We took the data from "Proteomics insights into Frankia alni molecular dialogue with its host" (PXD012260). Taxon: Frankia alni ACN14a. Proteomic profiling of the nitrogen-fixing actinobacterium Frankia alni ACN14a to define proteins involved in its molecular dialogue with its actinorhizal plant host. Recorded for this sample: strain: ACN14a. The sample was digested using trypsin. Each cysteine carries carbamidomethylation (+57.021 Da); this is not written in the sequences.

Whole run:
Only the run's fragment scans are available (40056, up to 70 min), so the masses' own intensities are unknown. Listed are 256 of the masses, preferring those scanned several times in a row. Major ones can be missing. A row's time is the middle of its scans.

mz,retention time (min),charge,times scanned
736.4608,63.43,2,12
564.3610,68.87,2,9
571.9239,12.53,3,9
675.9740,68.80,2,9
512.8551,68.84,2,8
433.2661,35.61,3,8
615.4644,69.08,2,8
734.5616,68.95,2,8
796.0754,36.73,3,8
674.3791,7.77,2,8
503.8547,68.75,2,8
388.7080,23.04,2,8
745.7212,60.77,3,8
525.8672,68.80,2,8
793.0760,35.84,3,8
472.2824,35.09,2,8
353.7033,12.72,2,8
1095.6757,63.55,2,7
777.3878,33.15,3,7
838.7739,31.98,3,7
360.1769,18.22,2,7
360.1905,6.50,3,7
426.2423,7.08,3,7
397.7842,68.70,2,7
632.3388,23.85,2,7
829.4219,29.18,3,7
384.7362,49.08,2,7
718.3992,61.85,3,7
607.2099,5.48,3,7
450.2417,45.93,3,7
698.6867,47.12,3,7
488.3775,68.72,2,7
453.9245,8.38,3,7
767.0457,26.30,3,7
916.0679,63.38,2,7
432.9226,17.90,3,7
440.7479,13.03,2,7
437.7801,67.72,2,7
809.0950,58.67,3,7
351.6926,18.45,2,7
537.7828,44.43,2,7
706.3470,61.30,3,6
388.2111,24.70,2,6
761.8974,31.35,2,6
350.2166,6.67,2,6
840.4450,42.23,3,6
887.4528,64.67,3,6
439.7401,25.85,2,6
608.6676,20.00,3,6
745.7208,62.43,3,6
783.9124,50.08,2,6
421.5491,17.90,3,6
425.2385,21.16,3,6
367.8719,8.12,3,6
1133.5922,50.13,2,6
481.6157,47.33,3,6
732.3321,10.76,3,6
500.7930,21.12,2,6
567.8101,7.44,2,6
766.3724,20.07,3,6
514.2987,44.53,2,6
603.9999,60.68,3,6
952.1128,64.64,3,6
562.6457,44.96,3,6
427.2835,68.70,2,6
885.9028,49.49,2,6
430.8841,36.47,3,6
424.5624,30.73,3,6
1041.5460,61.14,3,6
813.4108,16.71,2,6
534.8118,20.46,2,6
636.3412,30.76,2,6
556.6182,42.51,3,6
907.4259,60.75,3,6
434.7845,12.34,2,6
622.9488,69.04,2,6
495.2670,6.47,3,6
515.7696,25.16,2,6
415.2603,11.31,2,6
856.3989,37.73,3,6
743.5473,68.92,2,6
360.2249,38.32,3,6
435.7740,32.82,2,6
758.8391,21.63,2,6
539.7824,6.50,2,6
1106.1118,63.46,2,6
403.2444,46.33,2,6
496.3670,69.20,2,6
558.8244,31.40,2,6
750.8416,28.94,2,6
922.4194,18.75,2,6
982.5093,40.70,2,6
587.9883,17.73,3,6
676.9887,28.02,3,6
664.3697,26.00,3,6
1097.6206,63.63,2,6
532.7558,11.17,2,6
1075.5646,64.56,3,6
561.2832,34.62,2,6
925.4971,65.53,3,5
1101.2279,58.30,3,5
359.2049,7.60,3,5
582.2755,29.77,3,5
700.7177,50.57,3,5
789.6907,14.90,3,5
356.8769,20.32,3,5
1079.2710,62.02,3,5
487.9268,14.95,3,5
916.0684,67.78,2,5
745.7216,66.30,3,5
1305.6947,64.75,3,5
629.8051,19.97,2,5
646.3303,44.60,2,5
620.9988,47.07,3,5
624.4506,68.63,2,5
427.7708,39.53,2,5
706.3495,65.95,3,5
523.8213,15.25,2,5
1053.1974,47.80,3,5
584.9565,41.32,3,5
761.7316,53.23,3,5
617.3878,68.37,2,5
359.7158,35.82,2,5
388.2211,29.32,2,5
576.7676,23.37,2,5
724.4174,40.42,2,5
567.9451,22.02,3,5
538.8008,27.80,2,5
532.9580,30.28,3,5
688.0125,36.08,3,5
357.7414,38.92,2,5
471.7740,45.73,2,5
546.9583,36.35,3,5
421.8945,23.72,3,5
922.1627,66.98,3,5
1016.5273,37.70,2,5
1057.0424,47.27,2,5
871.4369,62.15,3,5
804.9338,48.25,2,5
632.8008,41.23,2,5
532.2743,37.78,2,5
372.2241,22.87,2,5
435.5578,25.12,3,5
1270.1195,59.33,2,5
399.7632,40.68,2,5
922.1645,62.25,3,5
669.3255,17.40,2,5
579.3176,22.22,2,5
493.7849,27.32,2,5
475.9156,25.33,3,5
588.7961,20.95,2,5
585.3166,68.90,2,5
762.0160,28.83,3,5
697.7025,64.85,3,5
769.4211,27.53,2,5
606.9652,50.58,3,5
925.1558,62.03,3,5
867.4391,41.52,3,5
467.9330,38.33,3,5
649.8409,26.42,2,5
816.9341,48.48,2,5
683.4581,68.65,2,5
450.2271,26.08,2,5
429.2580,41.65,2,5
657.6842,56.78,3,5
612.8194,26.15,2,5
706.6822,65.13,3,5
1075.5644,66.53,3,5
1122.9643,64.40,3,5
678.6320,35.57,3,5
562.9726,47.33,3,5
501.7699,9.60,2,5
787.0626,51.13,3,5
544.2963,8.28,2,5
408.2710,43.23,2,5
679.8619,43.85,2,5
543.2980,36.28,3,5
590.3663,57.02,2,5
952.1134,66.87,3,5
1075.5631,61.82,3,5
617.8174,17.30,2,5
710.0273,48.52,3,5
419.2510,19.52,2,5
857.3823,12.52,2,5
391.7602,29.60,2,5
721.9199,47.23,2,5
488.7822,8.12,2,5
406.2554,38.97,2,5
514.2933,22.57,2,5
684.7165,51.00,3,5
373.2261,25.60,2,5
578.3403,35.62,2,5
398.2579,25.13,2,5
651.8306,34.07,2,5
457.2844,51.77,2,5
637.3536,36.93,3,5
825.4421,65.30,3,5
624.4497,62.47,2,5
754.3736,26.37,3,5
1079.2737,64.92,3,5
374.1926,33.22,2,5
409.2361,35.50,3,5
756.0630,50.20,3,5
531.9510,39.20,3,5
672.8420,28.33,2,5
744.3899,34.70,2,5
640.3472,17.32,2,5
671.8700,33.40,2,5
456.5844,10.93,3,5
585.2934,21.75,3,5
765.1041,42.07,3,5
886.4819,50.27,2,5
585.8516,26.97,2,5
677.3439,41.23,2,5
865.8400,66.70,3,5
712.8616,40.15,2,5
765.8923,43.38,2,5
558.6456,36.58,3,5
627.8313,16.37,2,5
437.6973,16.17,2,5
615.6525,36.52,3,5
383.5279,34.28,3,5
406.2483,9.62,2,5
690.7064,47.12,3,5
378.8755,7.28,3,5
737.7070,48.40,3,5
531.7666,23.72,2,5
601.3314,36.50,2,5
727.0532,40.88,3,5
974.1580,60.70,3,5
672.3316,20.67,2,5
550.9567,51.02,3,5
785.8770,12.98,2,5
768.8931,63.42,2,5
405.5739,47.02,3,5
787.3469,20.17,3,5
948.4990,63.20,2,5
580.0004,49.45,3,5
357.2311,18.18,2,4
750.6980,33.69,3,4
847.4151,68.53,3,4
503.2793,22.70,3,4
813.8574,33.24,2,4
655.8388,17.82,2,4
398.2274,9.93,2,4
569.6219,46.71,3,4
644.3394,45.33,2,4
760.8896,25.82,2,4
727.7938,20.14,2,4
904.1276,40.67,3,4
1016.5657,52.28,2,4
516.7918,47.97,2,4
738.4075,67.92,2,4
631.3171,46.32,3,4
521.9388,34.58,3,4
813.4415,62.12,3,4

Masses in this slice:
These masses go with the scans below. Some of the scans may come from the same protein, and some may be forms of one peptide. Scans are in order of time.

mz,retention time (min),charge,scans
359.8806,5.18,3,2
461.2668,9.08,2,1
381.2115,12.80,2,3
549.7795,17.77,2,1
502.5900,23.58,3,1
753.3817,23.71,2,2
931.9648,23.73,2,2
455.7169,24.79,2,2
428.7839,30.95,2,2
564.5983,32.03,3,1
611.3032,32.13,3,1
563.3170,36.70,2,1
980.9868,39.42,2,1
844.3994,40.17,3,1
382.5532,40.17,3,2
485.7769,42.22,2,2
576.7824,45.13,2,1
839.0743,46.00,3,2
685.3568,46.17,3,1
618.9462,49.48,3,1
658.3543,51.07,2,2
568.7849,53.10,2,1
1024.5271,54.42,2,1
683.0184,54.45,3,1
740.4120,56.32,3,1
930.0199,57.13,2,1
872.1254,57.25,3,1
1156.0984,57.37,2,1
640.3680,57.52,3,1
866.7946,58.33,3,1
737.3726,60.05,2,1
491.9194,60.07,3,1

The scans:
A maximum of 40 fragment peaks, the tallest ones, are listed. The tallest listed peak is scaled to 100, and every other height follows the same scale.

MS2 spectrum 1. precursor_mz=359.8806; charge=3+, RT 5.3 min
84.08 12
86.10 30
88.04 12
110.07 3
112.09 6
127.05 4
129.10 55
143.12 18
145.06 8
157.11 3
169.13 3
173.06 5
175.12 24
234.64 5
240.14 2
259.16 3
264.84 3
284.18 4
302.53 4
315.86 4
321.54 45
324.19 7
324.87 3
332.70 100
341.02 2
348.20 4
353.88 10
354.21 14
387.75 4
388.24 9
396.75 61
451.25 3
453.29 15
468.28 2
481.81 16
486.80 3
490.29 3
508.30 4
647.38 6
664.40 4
Call: DGLKPVHRR - confident, 99%
From: DNA gyrase subunit A (gyrA, Q0RUP1)
Peak identities: 175.12: y1; 468.28: y3; 234.64: y3^2; 284.18: y4^2; 664.40: y5; 332.70: y5^2; 396.75: y6^2; 264.84: y6^3; 453.29: y7^2; 302.53: y7^3; 481.81: y8^2; 321.54: y8^3; 173.06: b2; 157.11: y1-18; 451.25: y3-17; 647.38: y5-17; 324.19: y5-17^2; 388.24: y6-17^2; 88.04: a1; 145.06: a2; 353.88: prec-18^3; 354.21: prec-17^3; 490.29: PVHR internal; 84.08: imm(K-17); 86.10: imm(L/I); 110.07: imm(H); 112.09: imm(R-17)

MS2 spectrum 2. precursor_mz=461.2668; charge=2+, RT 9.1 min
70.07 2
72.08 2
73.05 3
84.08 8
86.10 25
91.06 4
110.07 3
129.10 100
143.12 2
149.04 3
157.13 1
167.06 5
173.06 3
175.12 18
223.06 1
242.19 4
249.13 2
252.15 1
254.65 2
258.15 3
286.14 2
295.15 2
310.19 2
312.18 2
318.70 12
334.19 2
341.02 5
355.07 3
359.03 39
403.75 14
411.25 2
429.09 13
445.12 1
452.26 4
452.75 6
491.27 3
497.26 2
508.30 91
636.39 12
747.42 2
Against scan 1, the neutral mass is about 156.10 Da lighter. Shared peaks include scan 1's b2 and y1. Moved by the same mass, divided by the ion's charge: scan 1's y3 to 312.18 (y2 here), y5 to 508.30 (y4 here), y5^2 to 254.65 (y4^2 here), y6^2 to 318.70 (y5^2 here), y8^2 to 403.75 (y7^2 here).
Call: DGLKPVHR - confident, 99%
From: DNA gyrase subunit A (gyrA, Q0RUP1)
Peak identities: 175.12: y1; 312.18: y2; 411.25: y3; 508.30: y4; 254.65: y4^2; 636.39: y5; 318.70: y5^2; 403.75: y7^2; 173.06: b2; 286.14: b3; 747.42: b7; 295.15: y2-17; 491.27: y4-17; 310.19: y5-17^2; 258.15: a3; 452.26: prec-18^2; 452.75: prec-17^2; 242.19: LK internal; 334.19: PVH internal; 70.07: imm(P); 72.08: imm(V); 84.08: imm(K-17); 86.10: imm(L/I); 110.07: imm(H)

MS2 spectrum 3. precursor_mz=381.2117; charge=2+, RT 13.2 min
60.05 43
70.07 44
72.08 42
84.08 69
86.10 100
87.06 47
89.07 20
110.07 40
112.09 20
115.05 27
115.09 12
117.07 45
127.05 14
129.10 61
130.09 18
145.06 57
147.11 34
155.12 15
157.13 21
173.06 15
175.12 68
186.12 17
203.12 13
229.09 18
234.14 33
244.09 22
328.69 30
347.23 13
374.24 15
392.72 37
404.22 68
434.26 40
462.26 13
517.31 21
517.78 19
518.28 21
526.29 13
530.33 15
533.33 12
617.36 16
Call: GGNVSLSK - fairly confident, 90%; alternatively SGSGVNIK - doubtful, 5%
More than one sequence is compatible with the scan.
From: Tellurium resistance protein terE (terE, Q0RDE6)
Peak identities for the first candidate: 147.11: y1; 234.14: y2; 347.23: y3; 434.26: y4; 533.33: y5; 115.05: b2; 229.09: b3; 129.10: y1-18; 130.09: y1-17; 87.06: a2; 60.05: imm(S); 72.08: imm(V); 84.08: imm(K-17); 86.10: imm(L/I)

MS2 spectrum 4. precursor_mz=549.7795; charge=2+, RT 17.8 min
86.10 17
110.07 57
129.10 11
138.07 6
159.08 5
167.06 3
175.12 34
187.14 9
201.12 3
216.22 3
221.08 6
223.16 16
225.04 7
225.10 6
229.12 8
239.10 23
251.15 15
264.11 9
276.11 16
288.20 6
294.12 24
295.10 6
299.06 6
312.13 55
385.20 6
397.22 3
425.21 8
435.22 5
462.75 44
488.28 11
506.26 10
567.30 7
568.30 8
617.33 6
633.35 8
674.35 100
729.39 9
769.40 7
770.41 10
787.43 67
Call: SSHLGEEIAR - confident, 99%
From: Glycosyltransferase (FRAAL6265, Q0RCD7)
Peak identities: 175.12: y1; 488.28: y4; 617.33: y5; 674.35: y6; 787.43: y7; 462.75: y8^2; 506.26: y9^2; 312.13: b3; 425.21: b4; 770.41: y7-17; 294.12: b3-18; 397.22: a4; 223.16: HL-28 internal; 225.10: SH internal; 251.15: HL internal; 86.10: imm(L/I); 110.07: imm(H)

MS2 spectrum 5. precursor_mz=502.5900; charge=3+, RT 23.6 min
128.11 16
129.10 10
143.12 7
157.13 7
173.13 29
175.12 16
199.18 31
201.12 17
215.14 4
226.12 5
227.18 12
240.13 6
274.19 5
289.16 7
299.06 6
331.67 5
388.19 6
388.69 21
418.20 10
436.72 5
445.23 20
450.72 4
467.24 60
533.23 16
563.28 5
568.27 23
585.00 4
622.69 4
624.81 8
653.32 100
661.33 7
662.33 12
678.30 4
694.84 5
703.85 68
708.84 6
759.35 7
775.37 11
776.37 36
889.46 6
Call: VTGISDVRDETSAR - confident, 99%
From: DNA gyrase subunit A (gyrA, Q0RUP1)
Peak identities: 175.12: y1; 563.28: y5; 678.30: y6; 467.24: y8^2; 568.27: y10^2; 624.81: y11^2; 653.32: y12^2; 703.85: y13^2; 201.12: b2; 694.84: y13-18^2; 240.13: b3-18; 173.13: a2

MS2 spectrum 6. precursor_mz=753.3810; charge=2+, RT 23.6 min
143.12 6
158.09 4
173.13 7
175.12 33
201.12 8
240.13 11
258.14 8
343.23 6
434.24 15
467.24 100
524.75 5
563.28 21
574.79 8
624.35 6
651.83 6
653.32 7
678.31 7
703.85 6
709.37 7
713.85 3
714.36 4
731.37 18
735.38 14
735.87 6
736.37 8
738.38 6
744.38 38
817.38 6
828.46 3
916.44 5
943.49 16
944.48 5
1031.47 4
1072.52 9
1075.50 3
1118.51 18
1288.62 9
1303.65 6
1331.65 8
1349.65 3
Same neutral mass as scan 5, at another charge and at about the same time. Shared peaks include scan 5's b2, y1, y5, y6, y8^2, y12^2 and y13^2.
Call: VTGISDVRDETSAR - confident, 99%
From: DNA gyrase subunit A (gyrA, Q0RUP1)
Peak identities: 175.12: y1; 434.24: y4; 563.28: y5; 678.31: y6; 467.24: y8^2; 524.75: y9^2; 653.32: y12^2; 703.85: y13^2; 201.12: b2; 258.14: b3; 828.46: b8; 943.49: b9; 1072.52: b10; 1331.65: b13; 158.09: y1-17; 817.38: y7-17; 916.44: y8-17; 1031.47: y9-17; 1118.51: y10-17; 1288.62: y12-17; 240.13: b3-18; 173.13: a2; 1303.65: a13; 744.38: prec-18^2

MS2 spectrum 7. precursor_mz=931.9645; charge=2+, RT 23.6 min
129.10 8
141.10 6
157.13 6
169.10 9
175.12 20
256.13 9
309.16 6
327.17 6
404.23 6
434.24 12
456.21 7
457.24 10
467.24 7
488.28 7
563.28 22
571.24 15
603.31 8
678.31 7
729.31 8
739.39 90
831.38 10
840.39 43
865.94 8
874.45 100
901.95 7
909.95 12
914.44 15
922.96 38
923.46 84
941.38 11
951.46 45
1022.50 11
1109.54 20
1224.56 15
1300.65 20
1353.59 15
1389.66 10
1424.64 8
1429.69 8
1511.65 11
Compared with scan 5, the neutral mass is about 357.17 Da heavier. Shared peaks include scan 5's y1, y5, y6 and y8^2.
Call: DNKVTGISDVRDETSAR - fairly confident, 90%
From: DNA gyrase subunit A (gyrA, Q0RUP1)
Peak identities: 175.12: y1; 434.24: y4; 563.28: y5; 678.31: y6; 467.24: y8^2; 874.45: y16^2; 457.24: b4; 1300.65: b12; 1429.69: b13; 1389.66: y13-17; 865.94: y16-17^2; 922.96: prec-18^2; 923.46: prec-17^2

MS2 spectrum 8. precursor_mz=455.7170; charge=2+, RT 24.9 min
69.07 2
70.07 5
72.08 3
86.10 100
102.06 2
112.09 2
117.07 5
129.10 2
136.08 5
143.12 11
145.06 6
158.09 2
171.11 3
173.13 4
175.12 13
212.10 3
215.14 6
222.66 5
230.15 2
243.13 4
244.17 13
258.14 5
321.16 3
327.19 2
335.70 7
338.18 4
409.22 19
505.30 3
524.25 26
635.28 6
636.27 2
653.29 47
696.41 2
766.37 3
Call: SGIEDAYR - confident, 99%
From: DNA gyrase subunit A (gyrA, Q0RUP1)
Peak identities: 175.12: y1; 338.18: y2; 409.22: y3; 524.25: y4; 653.29: y5; 766.37: y6; 145.06: b2; 258.14: b3; 158.09: y1-17; 321.16: y2-17; 635.28: y5-18; 117.07: a2; 230.15: a3; 143.12: GI-28 internal; 171.11: GI internal; 215.14: IE-28 internal; 243.13: IE internal; 86.10: imm(L/I); 102.06: imm(E); 112.09: imm(R-17); 136.08: imm(Y)

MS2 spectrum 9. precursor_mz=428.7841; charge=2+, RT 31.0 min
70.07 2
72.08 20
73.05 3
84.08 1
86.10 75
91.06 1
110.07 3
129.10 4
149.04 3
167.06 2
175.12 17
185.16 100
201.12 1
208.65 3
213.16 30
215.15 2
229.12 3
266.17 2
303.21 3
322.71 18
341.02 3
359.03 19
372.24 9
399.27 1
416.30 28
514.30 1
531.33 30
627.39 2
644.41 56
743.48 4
Call: LVIDLKR - confident, 99%
From: DNA gyrase subunit A (gyrA, Q0RUP1)
Peak identities: 175.12: y1; 303.21: y2; 416.30: y3; 531.33: y4; 266.17: y4^2; 644.41: y5; 322.71: y5^2; 743.48: y6; 372.24: y6^2; 213.16: b2; 399.27: y3-17; 514.30: y4-17; 185.16: a2; 201.12: ID-28 internal; 229.12: ID internal; 72.08: imm(V); 84.08: imm(K-17); 86.10: imm(L/I)

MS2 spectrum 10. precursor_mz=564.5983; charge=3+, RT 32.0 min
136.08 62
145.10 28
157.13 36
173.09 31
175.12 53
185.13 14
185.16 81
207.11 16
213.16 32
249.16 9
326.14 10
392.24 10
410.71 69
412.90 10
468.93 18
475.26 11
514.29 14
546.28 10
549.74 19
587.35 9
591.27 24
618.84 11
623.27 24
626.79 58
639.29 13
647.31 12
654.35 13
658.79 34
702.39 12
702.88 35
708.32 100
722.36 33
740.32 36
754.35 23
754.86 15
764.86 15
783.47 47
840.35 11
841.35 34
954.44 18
Call: VLYAM(ox)YDGGYRPDR - fairly confident, 90%
From: DNA gyrase subunit A (gyrA, Q0RUP1)
Peak identities: 175.12: y1; 410.71: y7^2; 623.27: y10^2; 658.79: y11^2; 740.32: y12^2; 213.16: b2; 591.27: y10-64^2; 626.79: y11-64^2; 708.32: y12-64^2; 185.16: a2; 136.08: imm(Y)

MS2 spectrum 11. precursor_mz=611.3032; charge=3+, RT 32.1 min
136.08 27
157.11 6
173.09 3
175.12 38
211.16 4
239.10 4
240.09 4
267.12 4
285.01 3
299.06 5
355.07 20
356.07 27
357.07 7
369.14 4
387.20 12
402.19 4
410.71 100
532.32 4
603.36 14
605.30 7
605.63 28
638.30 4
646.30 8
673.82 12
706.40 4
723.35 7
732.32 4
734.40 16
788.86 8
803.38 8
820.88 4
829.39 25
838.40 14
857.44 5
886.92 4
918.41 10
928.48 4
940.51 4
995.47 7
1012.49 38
Call: RVLYAMYDGGYRPDR - confident, 99%
From: DNA gyrase subunit A (gyrA, Q0RUP1)
Peak identities: 175.12: y1; 387.20: y3; 410.71: y7^2; 732.32: y12^2; 788.86: y13^2; 838.40: y14^2; 532.32: b4; 603.36: b5; 734.40: b6; 1012.49: b8; 723.35: b12^2; 829.39: b14^2; 157.11: y1-18; 803.38: y7-17; 402.19: y7-17^2; 918.41: y8-17; 995.47: b8-17; 820.88: b14-17^2; 706.40: a6; 605.30: prec-18^3; 605.63: prec-17^3; 136.08: imm(Y)

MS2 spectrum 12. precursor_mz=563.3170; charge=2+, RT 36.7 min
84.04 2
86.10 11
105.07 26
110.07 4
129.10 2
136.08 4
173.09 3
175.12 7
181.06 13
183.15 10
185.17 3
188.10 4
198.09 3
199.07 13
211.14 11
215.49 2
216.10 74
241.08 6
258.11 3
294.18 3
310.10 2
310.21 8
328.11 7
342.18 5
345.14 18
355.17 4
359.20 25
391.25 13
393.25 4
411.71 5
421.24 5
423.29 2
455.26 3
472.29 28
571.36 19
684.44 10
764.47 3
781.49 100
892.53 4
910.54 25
Call: SQEPLVLPSR - confident, 99%
From: DNA gyrase subunit A (gyrA, Q0RUP1)
Peak identities: 175.12: y1; 359.20: y3; 472.29: y4; 571.36: y5; 684.44: y6; 781.49: y7; 391.25: y7^2; 910.54: y8; 216.10: b2; 345.14: b3; 342.18: y3-17; 455.26: y4-17; 764.47: y7-17; 892.53: y8-18; 198.09: b2-18; 199.07: b2-17; 328.11: b3-17; 188.10: a2; 183.15: PL-28 internal; 211.14: PL internal; 258.11: QE internal; 310.21: PLV internal; 423.29: PLVL internal; 84.04: imm(E-18); 86.10: imm(L/I)

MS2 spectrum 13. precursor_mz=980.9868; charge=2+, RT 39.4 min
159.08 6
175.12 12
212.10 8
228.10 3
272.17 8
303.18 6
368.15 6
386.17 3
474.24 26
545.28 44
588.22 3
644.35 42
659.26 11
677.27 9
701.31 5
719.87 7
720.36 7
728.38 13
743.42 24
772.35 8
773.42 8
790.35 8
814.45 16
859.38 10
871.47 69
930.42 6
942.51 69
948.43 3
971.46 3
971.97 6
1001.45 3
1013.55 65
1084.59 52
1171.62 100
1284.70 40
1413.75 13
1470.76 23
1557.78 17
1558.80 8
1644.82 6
Call: ASASSSGELSAAAGAVVAGNQR - confident, 99%
From: Glycosyltransferase (FRAAL6265, Q0RCD7)
Peak identities: 175.12: y1; 303.18: y2; 474.24: y4; 545.28: y5; 644.35: y6; 743.42: y7; 814.45: y8; 871.47: y9; 942.51: y10; 1013.55: y11; 1084.59: y12; 1171.62: y13; 1284.70: y14; 1413.75: y15; 1470.76: y16; 1644.82: y18; 159.08: b2; 677.27: b8; 790.35: b9; 948.43: b11; 212.10: b3-18; 386.17: b5-18; 659.26: b8-18; 772.35: b9-18; 859.38: b10-18; 930.42: b11-18; 1001.45: b12-18; 971.97: prec-18^2

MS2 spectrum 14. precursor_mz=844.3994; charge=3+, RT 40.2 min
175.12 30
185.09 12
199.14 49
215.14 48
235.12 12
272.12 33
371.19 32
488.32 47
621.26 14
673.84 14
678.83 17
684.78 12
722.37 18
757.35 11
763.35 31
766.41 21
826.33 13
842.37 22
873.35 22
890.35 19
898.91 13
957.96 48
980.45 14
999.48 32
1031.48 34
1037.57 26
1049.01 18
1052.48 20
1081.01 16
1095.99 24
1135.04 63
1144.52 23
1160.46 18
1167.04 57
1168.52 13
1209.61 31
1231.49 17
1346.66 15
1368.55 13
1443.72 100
Call: VVGDVM(ox)GNYHPHGDSAIYDTLVR - fairly confident, 90%
From: DNA gyrase subunit A (gyrA, Q0RUP1)
Peak identities: 175.12: y1; 488.32: y4; 766.41: y6; 1037.57: y9; 1209.61: y11; 1346.66: y12; 673.84: y12^2; 1443.72: y13; 722.37: y13^2; 957.96: y17^2; 1031.48: y18^2; 1081.01: y19^2; 1167.04: y21^2; 199.14: b2; 371.19: b4; 999.48: y18-64^2; 1049.01: y19-64^2; 1135.04: y21-64^2; 1168.52: b11-17; 215.14: TL internal; 235.12: HP internal; 272.12: VGD internal
Likely interfering peptide: ELPSGSYLTLTHATADHDEGMER (3+), giving 621.26: y5; 1160.46: y10; 1231.49: y11; 1368.55: y12

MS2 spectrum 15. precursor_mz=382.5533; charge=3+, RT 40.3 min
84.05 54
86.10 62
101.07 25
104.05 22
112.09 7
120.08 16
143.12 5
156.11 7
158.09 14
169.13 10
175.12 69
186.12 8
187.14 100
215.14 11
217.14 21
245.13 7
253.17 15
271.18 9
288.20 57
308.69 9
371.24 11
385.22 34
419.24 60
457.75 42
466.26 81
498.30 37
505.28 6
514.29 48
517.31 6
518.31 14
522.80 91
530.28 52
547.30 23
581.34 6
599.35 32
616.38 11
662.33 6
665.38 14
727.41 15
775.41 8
Call: TLRLDQMIR - confident, 99%
From: DNA gyrase subunit A (gyrA, Q0RUP1)
Peak identities: 175.12: y1; 288.20: y2; 419.24: y3; 547.30: y4; 662.33: y5; 775.41: y6; 466.26: y7^2; 522.80: y8^2; 215.14: b2; 371.24: b3; 186.12: b3^2; 599.35: b5; 727.41: b6; 158.09: y1-17; 271.18: y2-17; 530.28: y4-17; 457.75: y7-17^2; 514.29: y8-17^2; 581.34: b5-18; 187.14: a2; 217.14: MI-28 internal; 245.13: MI internal; 385.22: RLD internal; 498.30: LRLD internal; 84.05: imm(Q-17); 86.10: imm(L/I); 101.07: imm(Q); 104.05: imm(M); 112.09: imm(R-17)

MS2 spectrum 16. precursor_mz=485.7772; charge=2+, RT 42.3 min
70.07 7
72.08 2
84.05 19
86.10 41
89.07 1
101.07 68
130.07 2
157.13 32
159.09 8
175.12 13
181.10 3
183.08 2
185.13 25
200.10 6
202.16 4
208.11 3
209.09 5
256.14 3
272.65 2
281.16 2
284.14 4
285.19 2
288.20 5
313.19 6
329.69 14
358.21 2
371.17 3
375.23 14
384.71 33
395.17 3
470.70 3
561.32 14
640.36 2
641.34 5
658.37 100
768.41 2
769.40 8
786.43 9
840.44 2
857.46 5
Call: LAQPWSLR - confident, 99%
From: DNA gyrase subunit A (gyrA, Q0RUP1)
Peak identities: 175.12: y1; 288.20: y2; 375.23: y3; 561.32: y4; 281.16: y4^2; 658.37: y5; 329.69: y5^2; 786.43: y6; 857.46: y7; 185.13: b2; 313.19: b3; 358.21: y3-17; 272.65: y4-17^2; 640.36: y5-18; 641.34: y5-17; 768.41: y6-18; 769.40: y6-17; 384.71: y6-18^2; 840.44: y7-17; 157.13: a2; 285.19: a3; 200.10: AQ internal; 284.14: PW internal; 371.17: PWS internal; 70.07: imm(P); 84.05: imm(Q-17); 86.10: imm(L/I); 101.07: imm(Q); 159.09: imm(W)

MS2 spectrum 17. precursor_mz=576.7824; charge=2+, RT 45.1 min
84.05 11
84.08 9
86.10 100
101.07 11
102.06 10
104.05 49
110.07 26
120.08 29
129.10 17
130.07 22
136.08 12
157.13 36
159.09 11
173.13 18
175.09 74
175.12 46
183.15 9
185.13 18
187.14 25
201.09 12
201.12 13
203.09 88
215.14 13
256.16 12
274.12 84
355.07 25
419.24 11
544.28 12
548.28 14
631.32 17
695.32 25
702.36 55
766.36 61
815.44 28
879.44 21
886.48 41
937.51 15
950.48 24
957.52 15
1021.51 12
Call: MAALAM(ox)EMLR - confident, 99%
From: DNA gyrase subunit A (gyrA, Q0RUP1)
Peak identities: 175.12: y1; 419.24: y3; 548.28: y4; 695.32: y5; 766.36: y6; 879.44: y7; 950.48: y8; 1021.51: y9; 203.09: b2; 274.12: b3; 631.32: y5-64; 702.36: y6-64; 815.44: y7-64; 886.48: y8-64; 957.52: y9-64; 175.09: a2; 157.13: AL-28 internal; 185.13: AL internal; 256.16: AAL internal; 84.05: imm(E-18); 86.10: imm(L/I); 102.06: imm(E); 104.05: imm(M)

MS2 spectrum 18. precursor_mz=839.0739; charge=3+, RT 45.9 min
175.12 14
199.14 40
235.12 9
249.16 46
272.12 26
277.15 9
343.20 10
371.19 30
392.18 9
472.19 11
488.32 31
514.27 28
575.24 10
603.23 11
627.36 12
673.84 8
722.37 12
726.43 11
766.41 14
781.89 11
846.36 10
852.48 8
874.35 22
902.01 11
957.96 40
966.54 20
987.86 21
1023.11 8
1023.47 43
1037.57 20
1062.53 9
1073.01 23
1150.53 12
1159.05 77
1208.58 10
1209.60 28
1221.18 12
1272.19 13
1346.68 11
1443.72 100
Compared with scan 14, the neutral mass is about 15.98 Da lighter. Recurring here: that scan's y6, y9, y11, y12, y12^2, y13, y13^2 and y17^2. Shifted by that mass, divided by the ion's charge: that scan's y18^2 to 1023.47, y19^2 to 1073.01, y21^2 to 1159.05.
Call: VVGDVMGNYHPHGDSAIYDTLVR - confident, 99%
From: DNA gyrase subunit A (gyrA, Q0RUP1)
Peak identities: 175.12: y1; 488.32: y4; 766.41: y6; 1037.57: y9; 1209.60: y11; 1346.68: y12; 673.84: y12^2; 1443.72: y13; 722.37: y13^2; 957.96: y17^2; 1023.47: y18^2; 1073.01: y19^2; 1159.05: y21^2; 1208.58: y22^2; 199.14: b2; 371.19: b4; 781.89: y14-18^2; 1150.53: y21-17^2; 343.20: a4; 235.12: HP internal; 249.16: IY-28 internal; 272.12: VGD internal; 277.15: IY internal; 392.18: IYD internal; 472.19: GNYH internal

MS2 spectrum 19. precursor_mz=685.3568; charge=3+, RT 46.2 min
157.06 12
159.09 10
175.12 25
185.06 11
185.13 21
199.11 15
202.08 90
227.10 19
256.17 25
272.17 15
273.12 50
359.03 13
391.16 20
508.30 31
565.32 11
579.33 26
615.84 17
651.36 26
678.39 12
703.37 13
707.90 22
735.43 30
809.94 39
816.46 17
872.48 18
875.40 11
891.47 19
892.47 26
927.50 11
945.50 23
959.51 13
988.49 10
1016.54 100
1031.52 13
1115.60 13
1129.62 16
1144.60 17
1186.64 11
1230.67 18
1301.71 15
Call: SNAYGFLATLGSHGVAPHVR - confident, 99%
From: Uncharacterized stress protein (FRAAL4828, Q0RGB9)
Peak identities: 175.12: y1; 508.30: y4; 579.33: y5; 735.43: y7; 872.48: y8; 959.51: y9; 1016.54: y10; 1129.62: y11; 565.32: y11^2; 1230.67: y12; 615.84: y12^2; 1301.71: y13; 651.36: y13^2; 707.90: y14^2; 809.94: y16^2; 891.47: y17^2; 202.08: b2; 273.12: b3; 185.06: b2-17; 185.13: LA internal

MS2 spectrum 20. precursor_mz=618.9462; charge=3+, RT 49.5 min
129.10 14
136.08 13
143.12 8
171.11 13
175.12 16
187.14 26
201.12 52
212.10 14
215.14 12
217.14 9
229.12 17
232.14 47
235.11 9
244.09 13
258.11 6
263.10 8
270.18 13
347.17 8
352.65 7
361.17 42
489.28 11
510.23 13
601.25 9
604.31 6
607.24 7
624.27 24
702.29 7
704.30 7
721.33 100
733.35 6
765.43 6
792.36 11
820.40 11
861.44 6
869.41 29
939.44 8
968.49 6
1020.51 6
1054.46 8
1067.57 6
Call: DIDQETVDFAPNYDGR - fairly confident, 90%
From: DNA gyrase subunit A (gyrA, Q0RUP1)
Peak identities: 175.12: y1; 232.14: y2; 347.17: y3; 510.23: y4; 624.27: y5; 721.33: y6; 361.17: y6^2; 792.36: y7; 939.44: y8; 1054.46: y9; 229.12: b2; 601.25: b5; 702.29: b6; 607.24: y5-17; 704.30: y6-17; 352.65: y6-17^2; 201.12: a2; 212.10: PN internal; 244.09: DQ internal; 258.11: QE internal; 263.10: DF internal; 136.08: imm(Y)

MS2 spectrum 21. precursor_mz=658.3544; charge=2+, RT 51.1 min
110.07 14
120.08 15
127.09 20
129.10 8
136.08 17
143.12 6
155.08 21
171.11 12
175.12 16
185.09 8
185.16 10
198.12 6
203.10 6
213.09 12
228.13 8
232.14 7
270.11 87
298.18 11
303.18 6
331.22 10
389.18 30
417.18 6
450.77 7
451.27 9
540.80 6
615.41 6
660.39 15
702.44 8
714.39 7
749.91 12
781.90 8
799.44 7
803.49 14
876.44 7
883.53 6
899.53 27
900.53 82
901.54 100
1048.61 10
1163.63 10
Call: GPDFPTSGLIVGR - fairly confident, 90%
From: DNA gyrase subunit A (gyrA, Q0RUP1)
Peak identities: 175.12: y1; 232.14: y2; 899.53: y9; 155.08: b2; 270.11: b3; 417.18: b4; 127.09: a2; 389.18: a4; 120.08: imm(F)

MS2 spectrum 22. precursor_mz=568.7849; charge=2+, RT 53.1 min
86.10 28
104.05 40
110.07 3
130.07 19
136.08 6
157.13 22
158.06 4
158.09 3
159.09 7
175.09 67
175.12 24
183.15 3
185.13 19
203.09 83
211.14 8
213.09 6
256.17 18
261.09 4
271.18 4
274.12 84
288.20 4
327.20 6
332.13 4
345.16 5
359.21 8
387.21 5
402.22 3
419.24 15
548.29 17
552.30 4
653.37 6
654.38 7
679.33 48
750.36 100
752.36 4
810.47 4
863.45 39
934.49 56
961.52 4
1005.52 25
Relative to scan 17, the neutral mass is about 16.00 Da lighter. The peaks in common include scan 17's b2, b3, y1, y3 and y4. Shifted by that mass: scan 17's y5 to 679.33, y6 to 750.36, y7 to 863.45, y8 to 934.49, y9 to 1005.52.
Call: MAALAMEMLR - confident, 99%
From: DNA gyrase subunit A (gyrA, Q0RUP1)
Peak identities: 175.12: y1; 288.20: y2; 419.24: y3; 548.29: y4; 679.33: y5; 750.36: y6; 863.45: y7; 934.49: y8; 1005.52: y9; 203.09: b2; 274.12: b3; 387.21: b4; 158.09: y1-17; 271.18: y2-17; 402.22: y3-17; 175.09: a2; 359.21: a4; 157.13: AL-28 internal; 185.13: AL internal; 256.17: AAL internal; 261.09: ME internal; 327.20: AALA internal; 332.13: AME internal; 86.10: imm(L/I); 104.05: imm(M)

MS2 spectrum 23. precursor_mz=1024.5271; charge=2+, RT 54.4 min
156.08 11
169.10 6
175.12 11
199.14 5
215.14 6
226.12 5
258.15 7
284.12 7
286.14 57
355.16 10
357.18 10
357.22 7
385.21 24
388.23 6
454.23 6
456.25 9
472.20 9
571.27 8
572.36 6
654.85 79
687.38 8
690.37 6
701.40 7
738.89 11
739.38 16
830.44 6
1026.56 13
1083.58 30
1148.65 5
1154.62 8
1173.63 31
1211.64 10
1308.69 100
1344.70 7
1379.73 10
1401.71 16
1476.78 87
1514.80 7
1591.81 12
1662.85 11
Call: ADVVADPAPGAGPVEEALAAAR picked at isotope +1 - confident, 99%
From: Uncharacterized stress protein (FRAAL4828, Q0RGB9)
Peak identities: 175.12: y1; 388.23: y4; 701.40: y7; 830.44: y8; 1026.56: y10; 1083.58: y11; 1154.62: y12; 1211.64: y13; 1308.69: y14; 654.85: y14^2; 1379.73: y15; 690.37: y15^2; 1476.78: y16; 738.89: y16^2; 1591.81: y17; 1662.85: y18; 286.14: b3; 385.21: b4; 456.25: b5; 571.27: b6; 258.15: a3; 357.22: a4; 169.10: PA internal; 199.14: VV internal; 226.12: APG internal; 284.12: ADP internal; 355.16: ADPA internal

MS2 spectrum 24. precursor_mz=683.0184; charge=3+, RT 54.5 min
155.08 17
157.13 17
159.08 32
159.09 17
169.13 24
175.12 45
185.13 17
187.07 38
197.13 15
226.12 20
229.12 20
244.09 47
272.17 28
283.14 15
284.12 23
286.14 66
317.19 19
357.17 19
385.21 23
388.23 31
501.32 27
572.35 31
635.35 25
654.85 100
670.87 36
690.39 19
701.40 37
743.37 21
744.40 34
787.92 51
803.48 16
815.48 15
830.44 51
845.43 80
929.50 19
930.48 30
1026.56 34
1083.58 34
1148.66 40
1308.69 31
Call: ADVVADPAPGAGPVEEALAAAR - confident, 99%
From: Uncharacterized stress protein (FRAAL4828, Q0RGB9)
Peak identities: 175.12: y1; 317.19: y3; 388.23: y4; 501.32: y5; 572.35: y6; 701.40: y7; 830.44: y8; 929.50: y9; 1026.56: y10; 1083.58: y11; 1308.69: y14; 654.85: y14^2; 187.07: b2; 286.14: b3; 385.21: b4; 159.08: a2; 155.08: PG internal; 157.13: AL-28 internal; 169.13: PV-28 internal; 185.13: AL internal; 197.13: PV internal; 226.12: APG internal; 229.12: VE internal; 283.14: PGAG internal; 284.12: ADP internal

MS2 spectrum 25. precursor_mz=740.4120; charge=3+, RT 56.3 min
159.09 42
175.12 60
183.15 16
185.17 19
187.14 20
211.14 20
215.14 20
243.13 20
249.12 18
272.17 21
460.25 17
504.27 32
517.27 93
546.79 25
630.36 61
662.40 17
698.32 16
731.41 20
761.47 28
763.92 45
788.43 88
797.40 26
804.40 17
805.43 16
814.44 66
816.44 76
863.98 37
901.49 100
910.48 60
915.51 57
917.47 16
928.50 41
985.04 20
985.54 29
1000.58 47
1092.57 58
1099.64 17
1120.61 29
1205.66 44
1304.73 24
Call: LVQHLAVTDDLVVWIGTSPR - confident, 99%
From: Uncharacterized stress protein (FRAAL4828, Q0RGB9)
Peak identities: 175.12: y1; 272.17: y2; 460.25: y4; 517.27: y5; 630.36: y6; 816.44: y7; 915.51: y8; 662.40: b6; 761.47: b7; 1092.57: b10; 546.79: b10^2; 1205.66: b11; 1304.73: b12; 185.17: a2; 159.09: imm(W)

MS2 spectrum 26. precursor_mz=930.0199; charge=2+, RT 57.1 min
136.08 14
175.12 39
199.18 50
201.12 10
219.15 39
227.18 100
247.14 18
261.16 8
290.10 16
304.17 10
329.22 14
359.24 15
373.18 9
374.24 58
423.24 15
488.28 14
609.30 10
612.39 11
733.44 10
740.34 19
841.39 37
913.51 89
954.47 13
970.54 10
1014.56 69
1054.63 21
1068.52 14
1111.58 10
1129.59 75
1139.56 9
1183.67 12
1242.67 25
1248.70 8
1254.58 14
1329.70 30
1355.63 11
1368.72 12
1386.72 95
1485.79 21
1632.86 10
Call: LIFVGSLDTPTNIEALR - confident, 99%
From: Glycosyltransferase (FRAAL6265, Q0RCD7)
Peak identities: 175.12: y1; 359.24: y3; 488.28: y4; 913.51: y8; 1014.56: y9; 1129.59: y10; 1242.67: y11; 1329.70: y12; 1386.72: y13; 1485.79: y14; 1632.86: y15; 227.18: b2; 374.24: b3; 1111.58: y10-18; 1368.72: y13-18; 199.18: a2; 201.12: SL internal; 219.15: FV-28 internal; 247.14: FV internal; 261.16: IF internal; 304.17: FVG internal

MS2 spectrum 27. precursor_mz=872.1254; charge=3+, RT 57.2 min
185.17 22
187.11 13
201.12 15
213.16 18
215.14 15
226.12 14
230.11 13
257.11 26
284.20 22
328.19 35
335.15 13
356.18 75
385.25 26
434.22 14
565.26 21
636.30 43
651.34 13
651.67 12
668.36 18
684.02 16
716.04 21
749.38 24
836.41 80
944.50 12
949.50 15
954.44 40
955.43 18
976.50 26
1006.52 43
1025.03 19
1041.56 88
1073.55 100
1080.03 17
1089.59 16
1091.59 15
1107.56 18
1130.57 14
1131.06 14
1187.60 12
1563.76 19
Call: (ac)-VDVLPPPPGDRIEPIGIEVEM(ox)QR - fairly confident, 90%
From: DNA gyrase subunit A (gyrA, Q0RUP1)
Peak identities: 1187.60: y10; 976.50: y17^2; 1025.03: y18^2; 1073.55: y19^2; 257.11: b2; 356.18: b3; 944.50: y17-64^2; 1041.56: y19-64^2; 328.19: a3; 284.20: IGI internal

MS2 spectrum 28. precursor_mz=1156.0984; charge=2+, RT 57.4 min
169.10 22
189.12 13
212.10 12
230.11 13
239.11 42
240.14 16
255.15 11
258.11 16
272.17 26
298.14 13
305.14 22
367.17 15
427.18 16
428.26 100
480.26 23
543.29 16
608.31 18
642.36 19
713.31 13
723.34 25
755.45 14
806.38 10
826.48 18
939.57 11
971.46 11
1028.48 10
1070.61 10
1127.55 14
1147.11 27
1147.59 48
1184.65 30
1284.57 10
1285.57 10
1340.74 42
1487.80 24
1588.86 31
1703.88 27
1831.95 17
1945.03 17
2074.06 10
Call: HTQLQDTFGVNMLAIVDGVPR - confident, 99%
From: DNA gyrase subunit A (gyrA, Q0RUP1)
Peak identities: 272.17: y2; 428.26: y4; 543.29: y5; 642.36: y6; 755.45: y7; 826.48: y8; 939.57: y9; 1070.61: y10; 1184.65: y11; 1340.74: y13; 1487.80: y14; 1588.86: y15; 1703.88: y16; 1831.95: y17; 1945.03: y18; 239.11: b2; 367.17: b3; 480.26: b4; 608.31: b5; 723.34: b6; 971.46: b8; 1028.48: b9; 1127.55: b10; 255.15: y2-17; 806.38: b7-18; 1147.11: prec-18^2; 1147.59: prec-17^2; 212.10: TQ-18 internal; 230.11: TQ internal

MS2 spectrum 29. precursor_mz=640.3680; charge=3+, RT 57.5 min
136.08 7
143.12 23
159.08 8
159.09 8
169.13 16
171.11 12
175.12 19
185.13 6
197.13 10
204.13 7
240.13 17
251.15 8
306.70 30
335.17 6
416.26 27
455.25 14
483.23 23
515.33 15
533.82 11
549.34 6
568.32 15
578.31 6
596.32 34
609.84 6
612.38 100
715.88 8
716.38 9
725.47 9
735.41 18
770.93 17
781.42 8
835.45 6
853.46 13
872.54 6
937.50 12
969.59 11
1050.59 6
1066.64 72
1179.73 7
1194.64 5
Call: ASVPTFHLPPFLPVGALR - confident, 99%
From: Glycosyltransferase (FRAAL6265, Q0RCD7)
Peak identities: 175.12: y1; 416.26: y4; 515.33: y5; 612.38: y6; 306.70: y6^2; 725.47: y7; 872.54: y8; 969.59: y9; 1066.64: y10; 533.82: y10^2; 1179.73: y11; 159.08: b2; 853.46: b8; 1194.64: b11; 240.13: b3-18; 835.45: b8-18; 169.13: VP-28 internal; 185.13: AL internal; 197.13: VP internal; 251.15: HL internal; 483.23: PTFH internal; 596.32: PTFHL internal

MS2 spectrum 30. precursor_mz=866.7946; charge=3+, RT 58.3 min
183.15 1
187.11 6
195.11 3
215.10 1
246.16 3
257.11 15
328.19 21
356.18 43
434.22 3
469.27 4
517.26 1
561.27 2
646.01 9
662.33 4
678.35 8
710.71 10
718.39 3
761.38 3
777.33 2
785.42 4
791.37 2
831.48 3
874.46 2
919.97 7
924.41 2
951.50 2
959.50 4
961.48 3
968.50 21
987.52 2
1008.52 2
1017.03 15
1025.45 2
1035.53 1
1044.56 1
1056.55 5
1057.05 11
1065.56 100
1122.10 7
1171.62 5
Against scan 27, this peptide measures about 15.99 Da lighter. The peaks in common include that scan's b2 and b3. Shifted by that mass, divided by the ion's charge: that scan's y10 to 1171.62, y17^2 to 968.50, y18^2 to 1017.03, y19^2 to 1065.56.
Call: (ac)-VDVLPPPPGDRIEPIGIEVEMQR - confident, 99%
From: DNA gyrase subunit A (gyrA, Q0RUP1)
Peak identities: 434.22: y3; 662.33: y5; 791.37: y6; 961.48: y8; 1171.62: y10; 785.42: y13^2; 919.97: y16^2; 968.50: y17^2; 1017.03: y18^2; 1065.56: y19^2; 1122.10: y20^2; 257.11: b2; 356.18: b3; 469.27: b4; 1056.55: y9-18; 959.50: y17-18^2; 1008.52: y18-17^2; 1057.05: y19-17^2; 328.19: a3; 187.11: DV-28 internal; 195.11: PP internal; 215.10: DV internal; 561.27: PPPPGD internal

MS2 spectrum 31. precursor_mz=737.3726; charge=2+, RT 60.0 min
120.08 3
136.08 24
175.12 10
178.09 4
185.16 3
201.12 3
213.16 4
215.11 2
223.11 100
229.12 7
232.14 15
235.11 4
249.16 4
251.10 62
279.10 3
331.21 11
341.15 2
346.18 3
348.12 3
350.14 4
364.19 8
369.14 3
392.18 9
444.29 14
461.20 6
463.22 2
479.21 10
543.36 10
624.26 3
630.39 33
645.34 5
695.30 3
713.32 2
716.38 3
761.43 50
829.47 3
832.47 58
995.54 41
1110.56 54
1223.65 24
Call: SYLDYAMSVIVGR - confident, 99%
From: DNA gyrase subunit A (gyrA, Q0RUP1)
Peak identities: 175.12: y1; 232.14: y2; 331.21: y3; 444.29: y4; 543.36: y5; 630.39: y6; 761.43: y7; 832.47: y8; 995.54: y9; 1110.56: y10; 1223.65: y11; 251.10: b2; 364.19: b3; 479.21: b4; 713.32: b6; 215.11: y2-17; 346.18: b3-18; 461.20: b4-18; 624.26: b5-18; 695.30: b6-18; 223.11: a2; 185.16: VI-28 internal; 201.12: LD-28 internal; 213.16: VI internal; 229.12: LD internal; 235.11: YA internal; 279.10: DY internal; 350.14: DYA internal; 392.18: YLD internal; 463.22: LDYA internal; 136.08: imm(Y)

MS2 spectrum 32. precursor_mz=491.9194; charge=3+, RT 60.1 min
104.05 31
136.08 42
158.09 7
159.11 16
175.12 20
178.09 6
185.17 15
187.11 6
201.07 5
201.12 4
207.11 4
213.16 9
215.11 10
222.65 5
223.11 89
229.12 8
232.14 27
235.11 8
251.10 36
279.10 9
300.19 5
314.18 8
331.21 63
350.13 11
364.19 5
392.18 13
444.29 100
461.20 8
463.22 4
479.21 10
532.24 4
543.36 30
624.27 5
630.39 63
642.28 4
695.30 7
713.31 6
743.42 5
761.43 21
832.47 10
Same neutral mass as scan 31, in a different charge state and at about the same time. The peaks in common include that scan's y1, y2, y3, y4, y5, y6, y7 and y8.
Call: SYLDYAMSVIVGR - confident, 99%
From: DNA gyrase subunit A (gyrA, Q0RUP1)
Peak identities: 175.12: y1; 232.14: y2; 331.21: y3; 444.29: y4; 222.65: y4^2; 543.36: y5; 630.39: y6; 761.43: y7; 832.47: y8; 251.10: b2; 364.19: b3; 479.21: b4; 642.28: b5; 713.31: b6; 158.09: y1-17; 215.11: y2-17; 314.18: y3-17; 743.42: y7-18; 461.20: b4-18; 624.27: b5-18; 695.30: b6-18; 223.11: a2; 159.11: SV-28 internal; 185.17: VI-28 internal; 187.11: SV internal; 201.12: LD-28 internal; 207.11: YA-28 internal; 213.16: VI internal; 229.12: LD internal; 235.11: YA internal; 279.10: DY internal; 300.19: SVI internal; 350.13: DYA internal; 392.18: YLD internal; 463.22: LDYA internal; 104.05: imm(M); 136.08: imm(Y)

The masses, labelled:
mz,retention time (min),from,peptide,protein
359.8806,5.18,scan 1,DGLKPVHRR,gyrA
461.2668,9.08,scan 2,DGLKPVHR,gyrA
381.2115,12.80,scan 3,GGNVSLSK,terE
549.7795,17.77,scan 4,SSHLGEEIAR,Glycosyltransferase (Q0RCD7)
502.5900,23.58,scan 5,VTGISDVRDETSAR,gyrA
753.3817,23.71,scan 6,VTGISDVRDETSAR,gyrA
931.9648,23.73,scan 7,DNKVTGISDVRDETSAR,gyrA
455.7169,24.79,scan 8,SGIEDAYR,gyrA
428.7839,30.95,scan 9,LVIDLKR,gyrA
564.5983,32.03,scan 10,VLYAM(ox)YDGGYRPDR,gyrA
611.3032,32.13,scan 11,RVLYAMYDGGYRPDR,gyrA
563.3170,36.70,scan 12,SQEPLVLPSR,gyrA
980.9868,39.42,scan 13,ASASSSGELSAAAGAVVAGNQR,Glycosyltransferase (Q0RCD7)
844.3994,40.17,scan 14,VVGDVM(ox)GNYHPHGDSAIYDTLVR,gyrA
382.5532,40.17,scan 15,TLRLDQMIR,gyrA
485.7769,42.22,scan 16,LAQPWSLR,gyrA
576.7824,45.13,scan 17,MAALAM(ox)EMLR,gyrA
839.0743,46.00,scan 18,VVGDVMGNYHPHGDSAIYDTLVR,gyrA
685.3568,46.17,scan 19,SNAYGFLATLGSHGVAPHVR,Uncharacterized stress protein (Q0RGB9)
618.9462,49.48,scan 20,DIDQETVDFAPNYDGR,gyrA
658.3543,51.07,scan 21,GPDFPTSGLIVGR,gyrA
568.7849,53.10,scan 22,MAALAMEMLR,gyrA
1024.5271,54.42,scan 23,ADVVADPAPGAGPVEEALAAAR picked at isotope +1,Uncharacterized stress protein (Q0RGB9)
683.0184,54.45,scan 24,ADVVADPAPGAGPVEEALAAAR,Uncharacterized stress protein (Q0RGB9)
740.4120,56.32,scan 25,LVQHLAVTDDLVVWIGTSPR,Uncharacterized stress protein (Q0RGB9)
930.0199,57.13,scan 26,LIFVGSLDTPTNIEALR,Glycosyltransferase (Q0RCD7)
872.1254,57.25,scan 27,(ac)-VDVLPPPPGDRIEPIGIEVEM(ox)QR,gyrA
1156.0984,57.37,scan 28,HTQLQDTFGVNMLAIVDGVPR,gyrA
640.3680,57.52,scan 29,ASVPTFHLPPFLPVGALR,Glycosyltransferase (Q0RCD7)
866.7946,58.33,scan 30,(ac)-VDVLPPPPGDRIEPIGIEVEMQR,gyrA
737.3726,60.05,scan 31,SYLDYAMSVIVGR,gyrA
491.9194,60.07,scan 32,SYLDYAMSVIVGR,gyrA

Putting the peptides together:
- Scans 1, 2, 5, 6, 7, 8, 9, 10, 11, 12, 14, 15, 16, 17, 18, 20, 21, 22, 27, 28, 30, 31 and 32: 18 peptides of DNA gyrase subunit A (gyrA, Q0RUP1). These scans cover residues 2-37, 44-66, 74-104, 132-167, 223-243, 290-306, 311-317 and 331-360 of its 834 residues.
- Scans 4, 13, 26 and 29: 4 peptides of Glycosyltransferase (FRAAL6265, Q0RCD7). These scans cover residues 116-125 and 196-252 of its 407 residues.
- Scans 19, 23, 24 and 25: 3 peptides of Uncharacterized stress protein (FRAAL4828, Q0RGB9). These scans cover residues 2-23 and 28-67 of its 178 residues.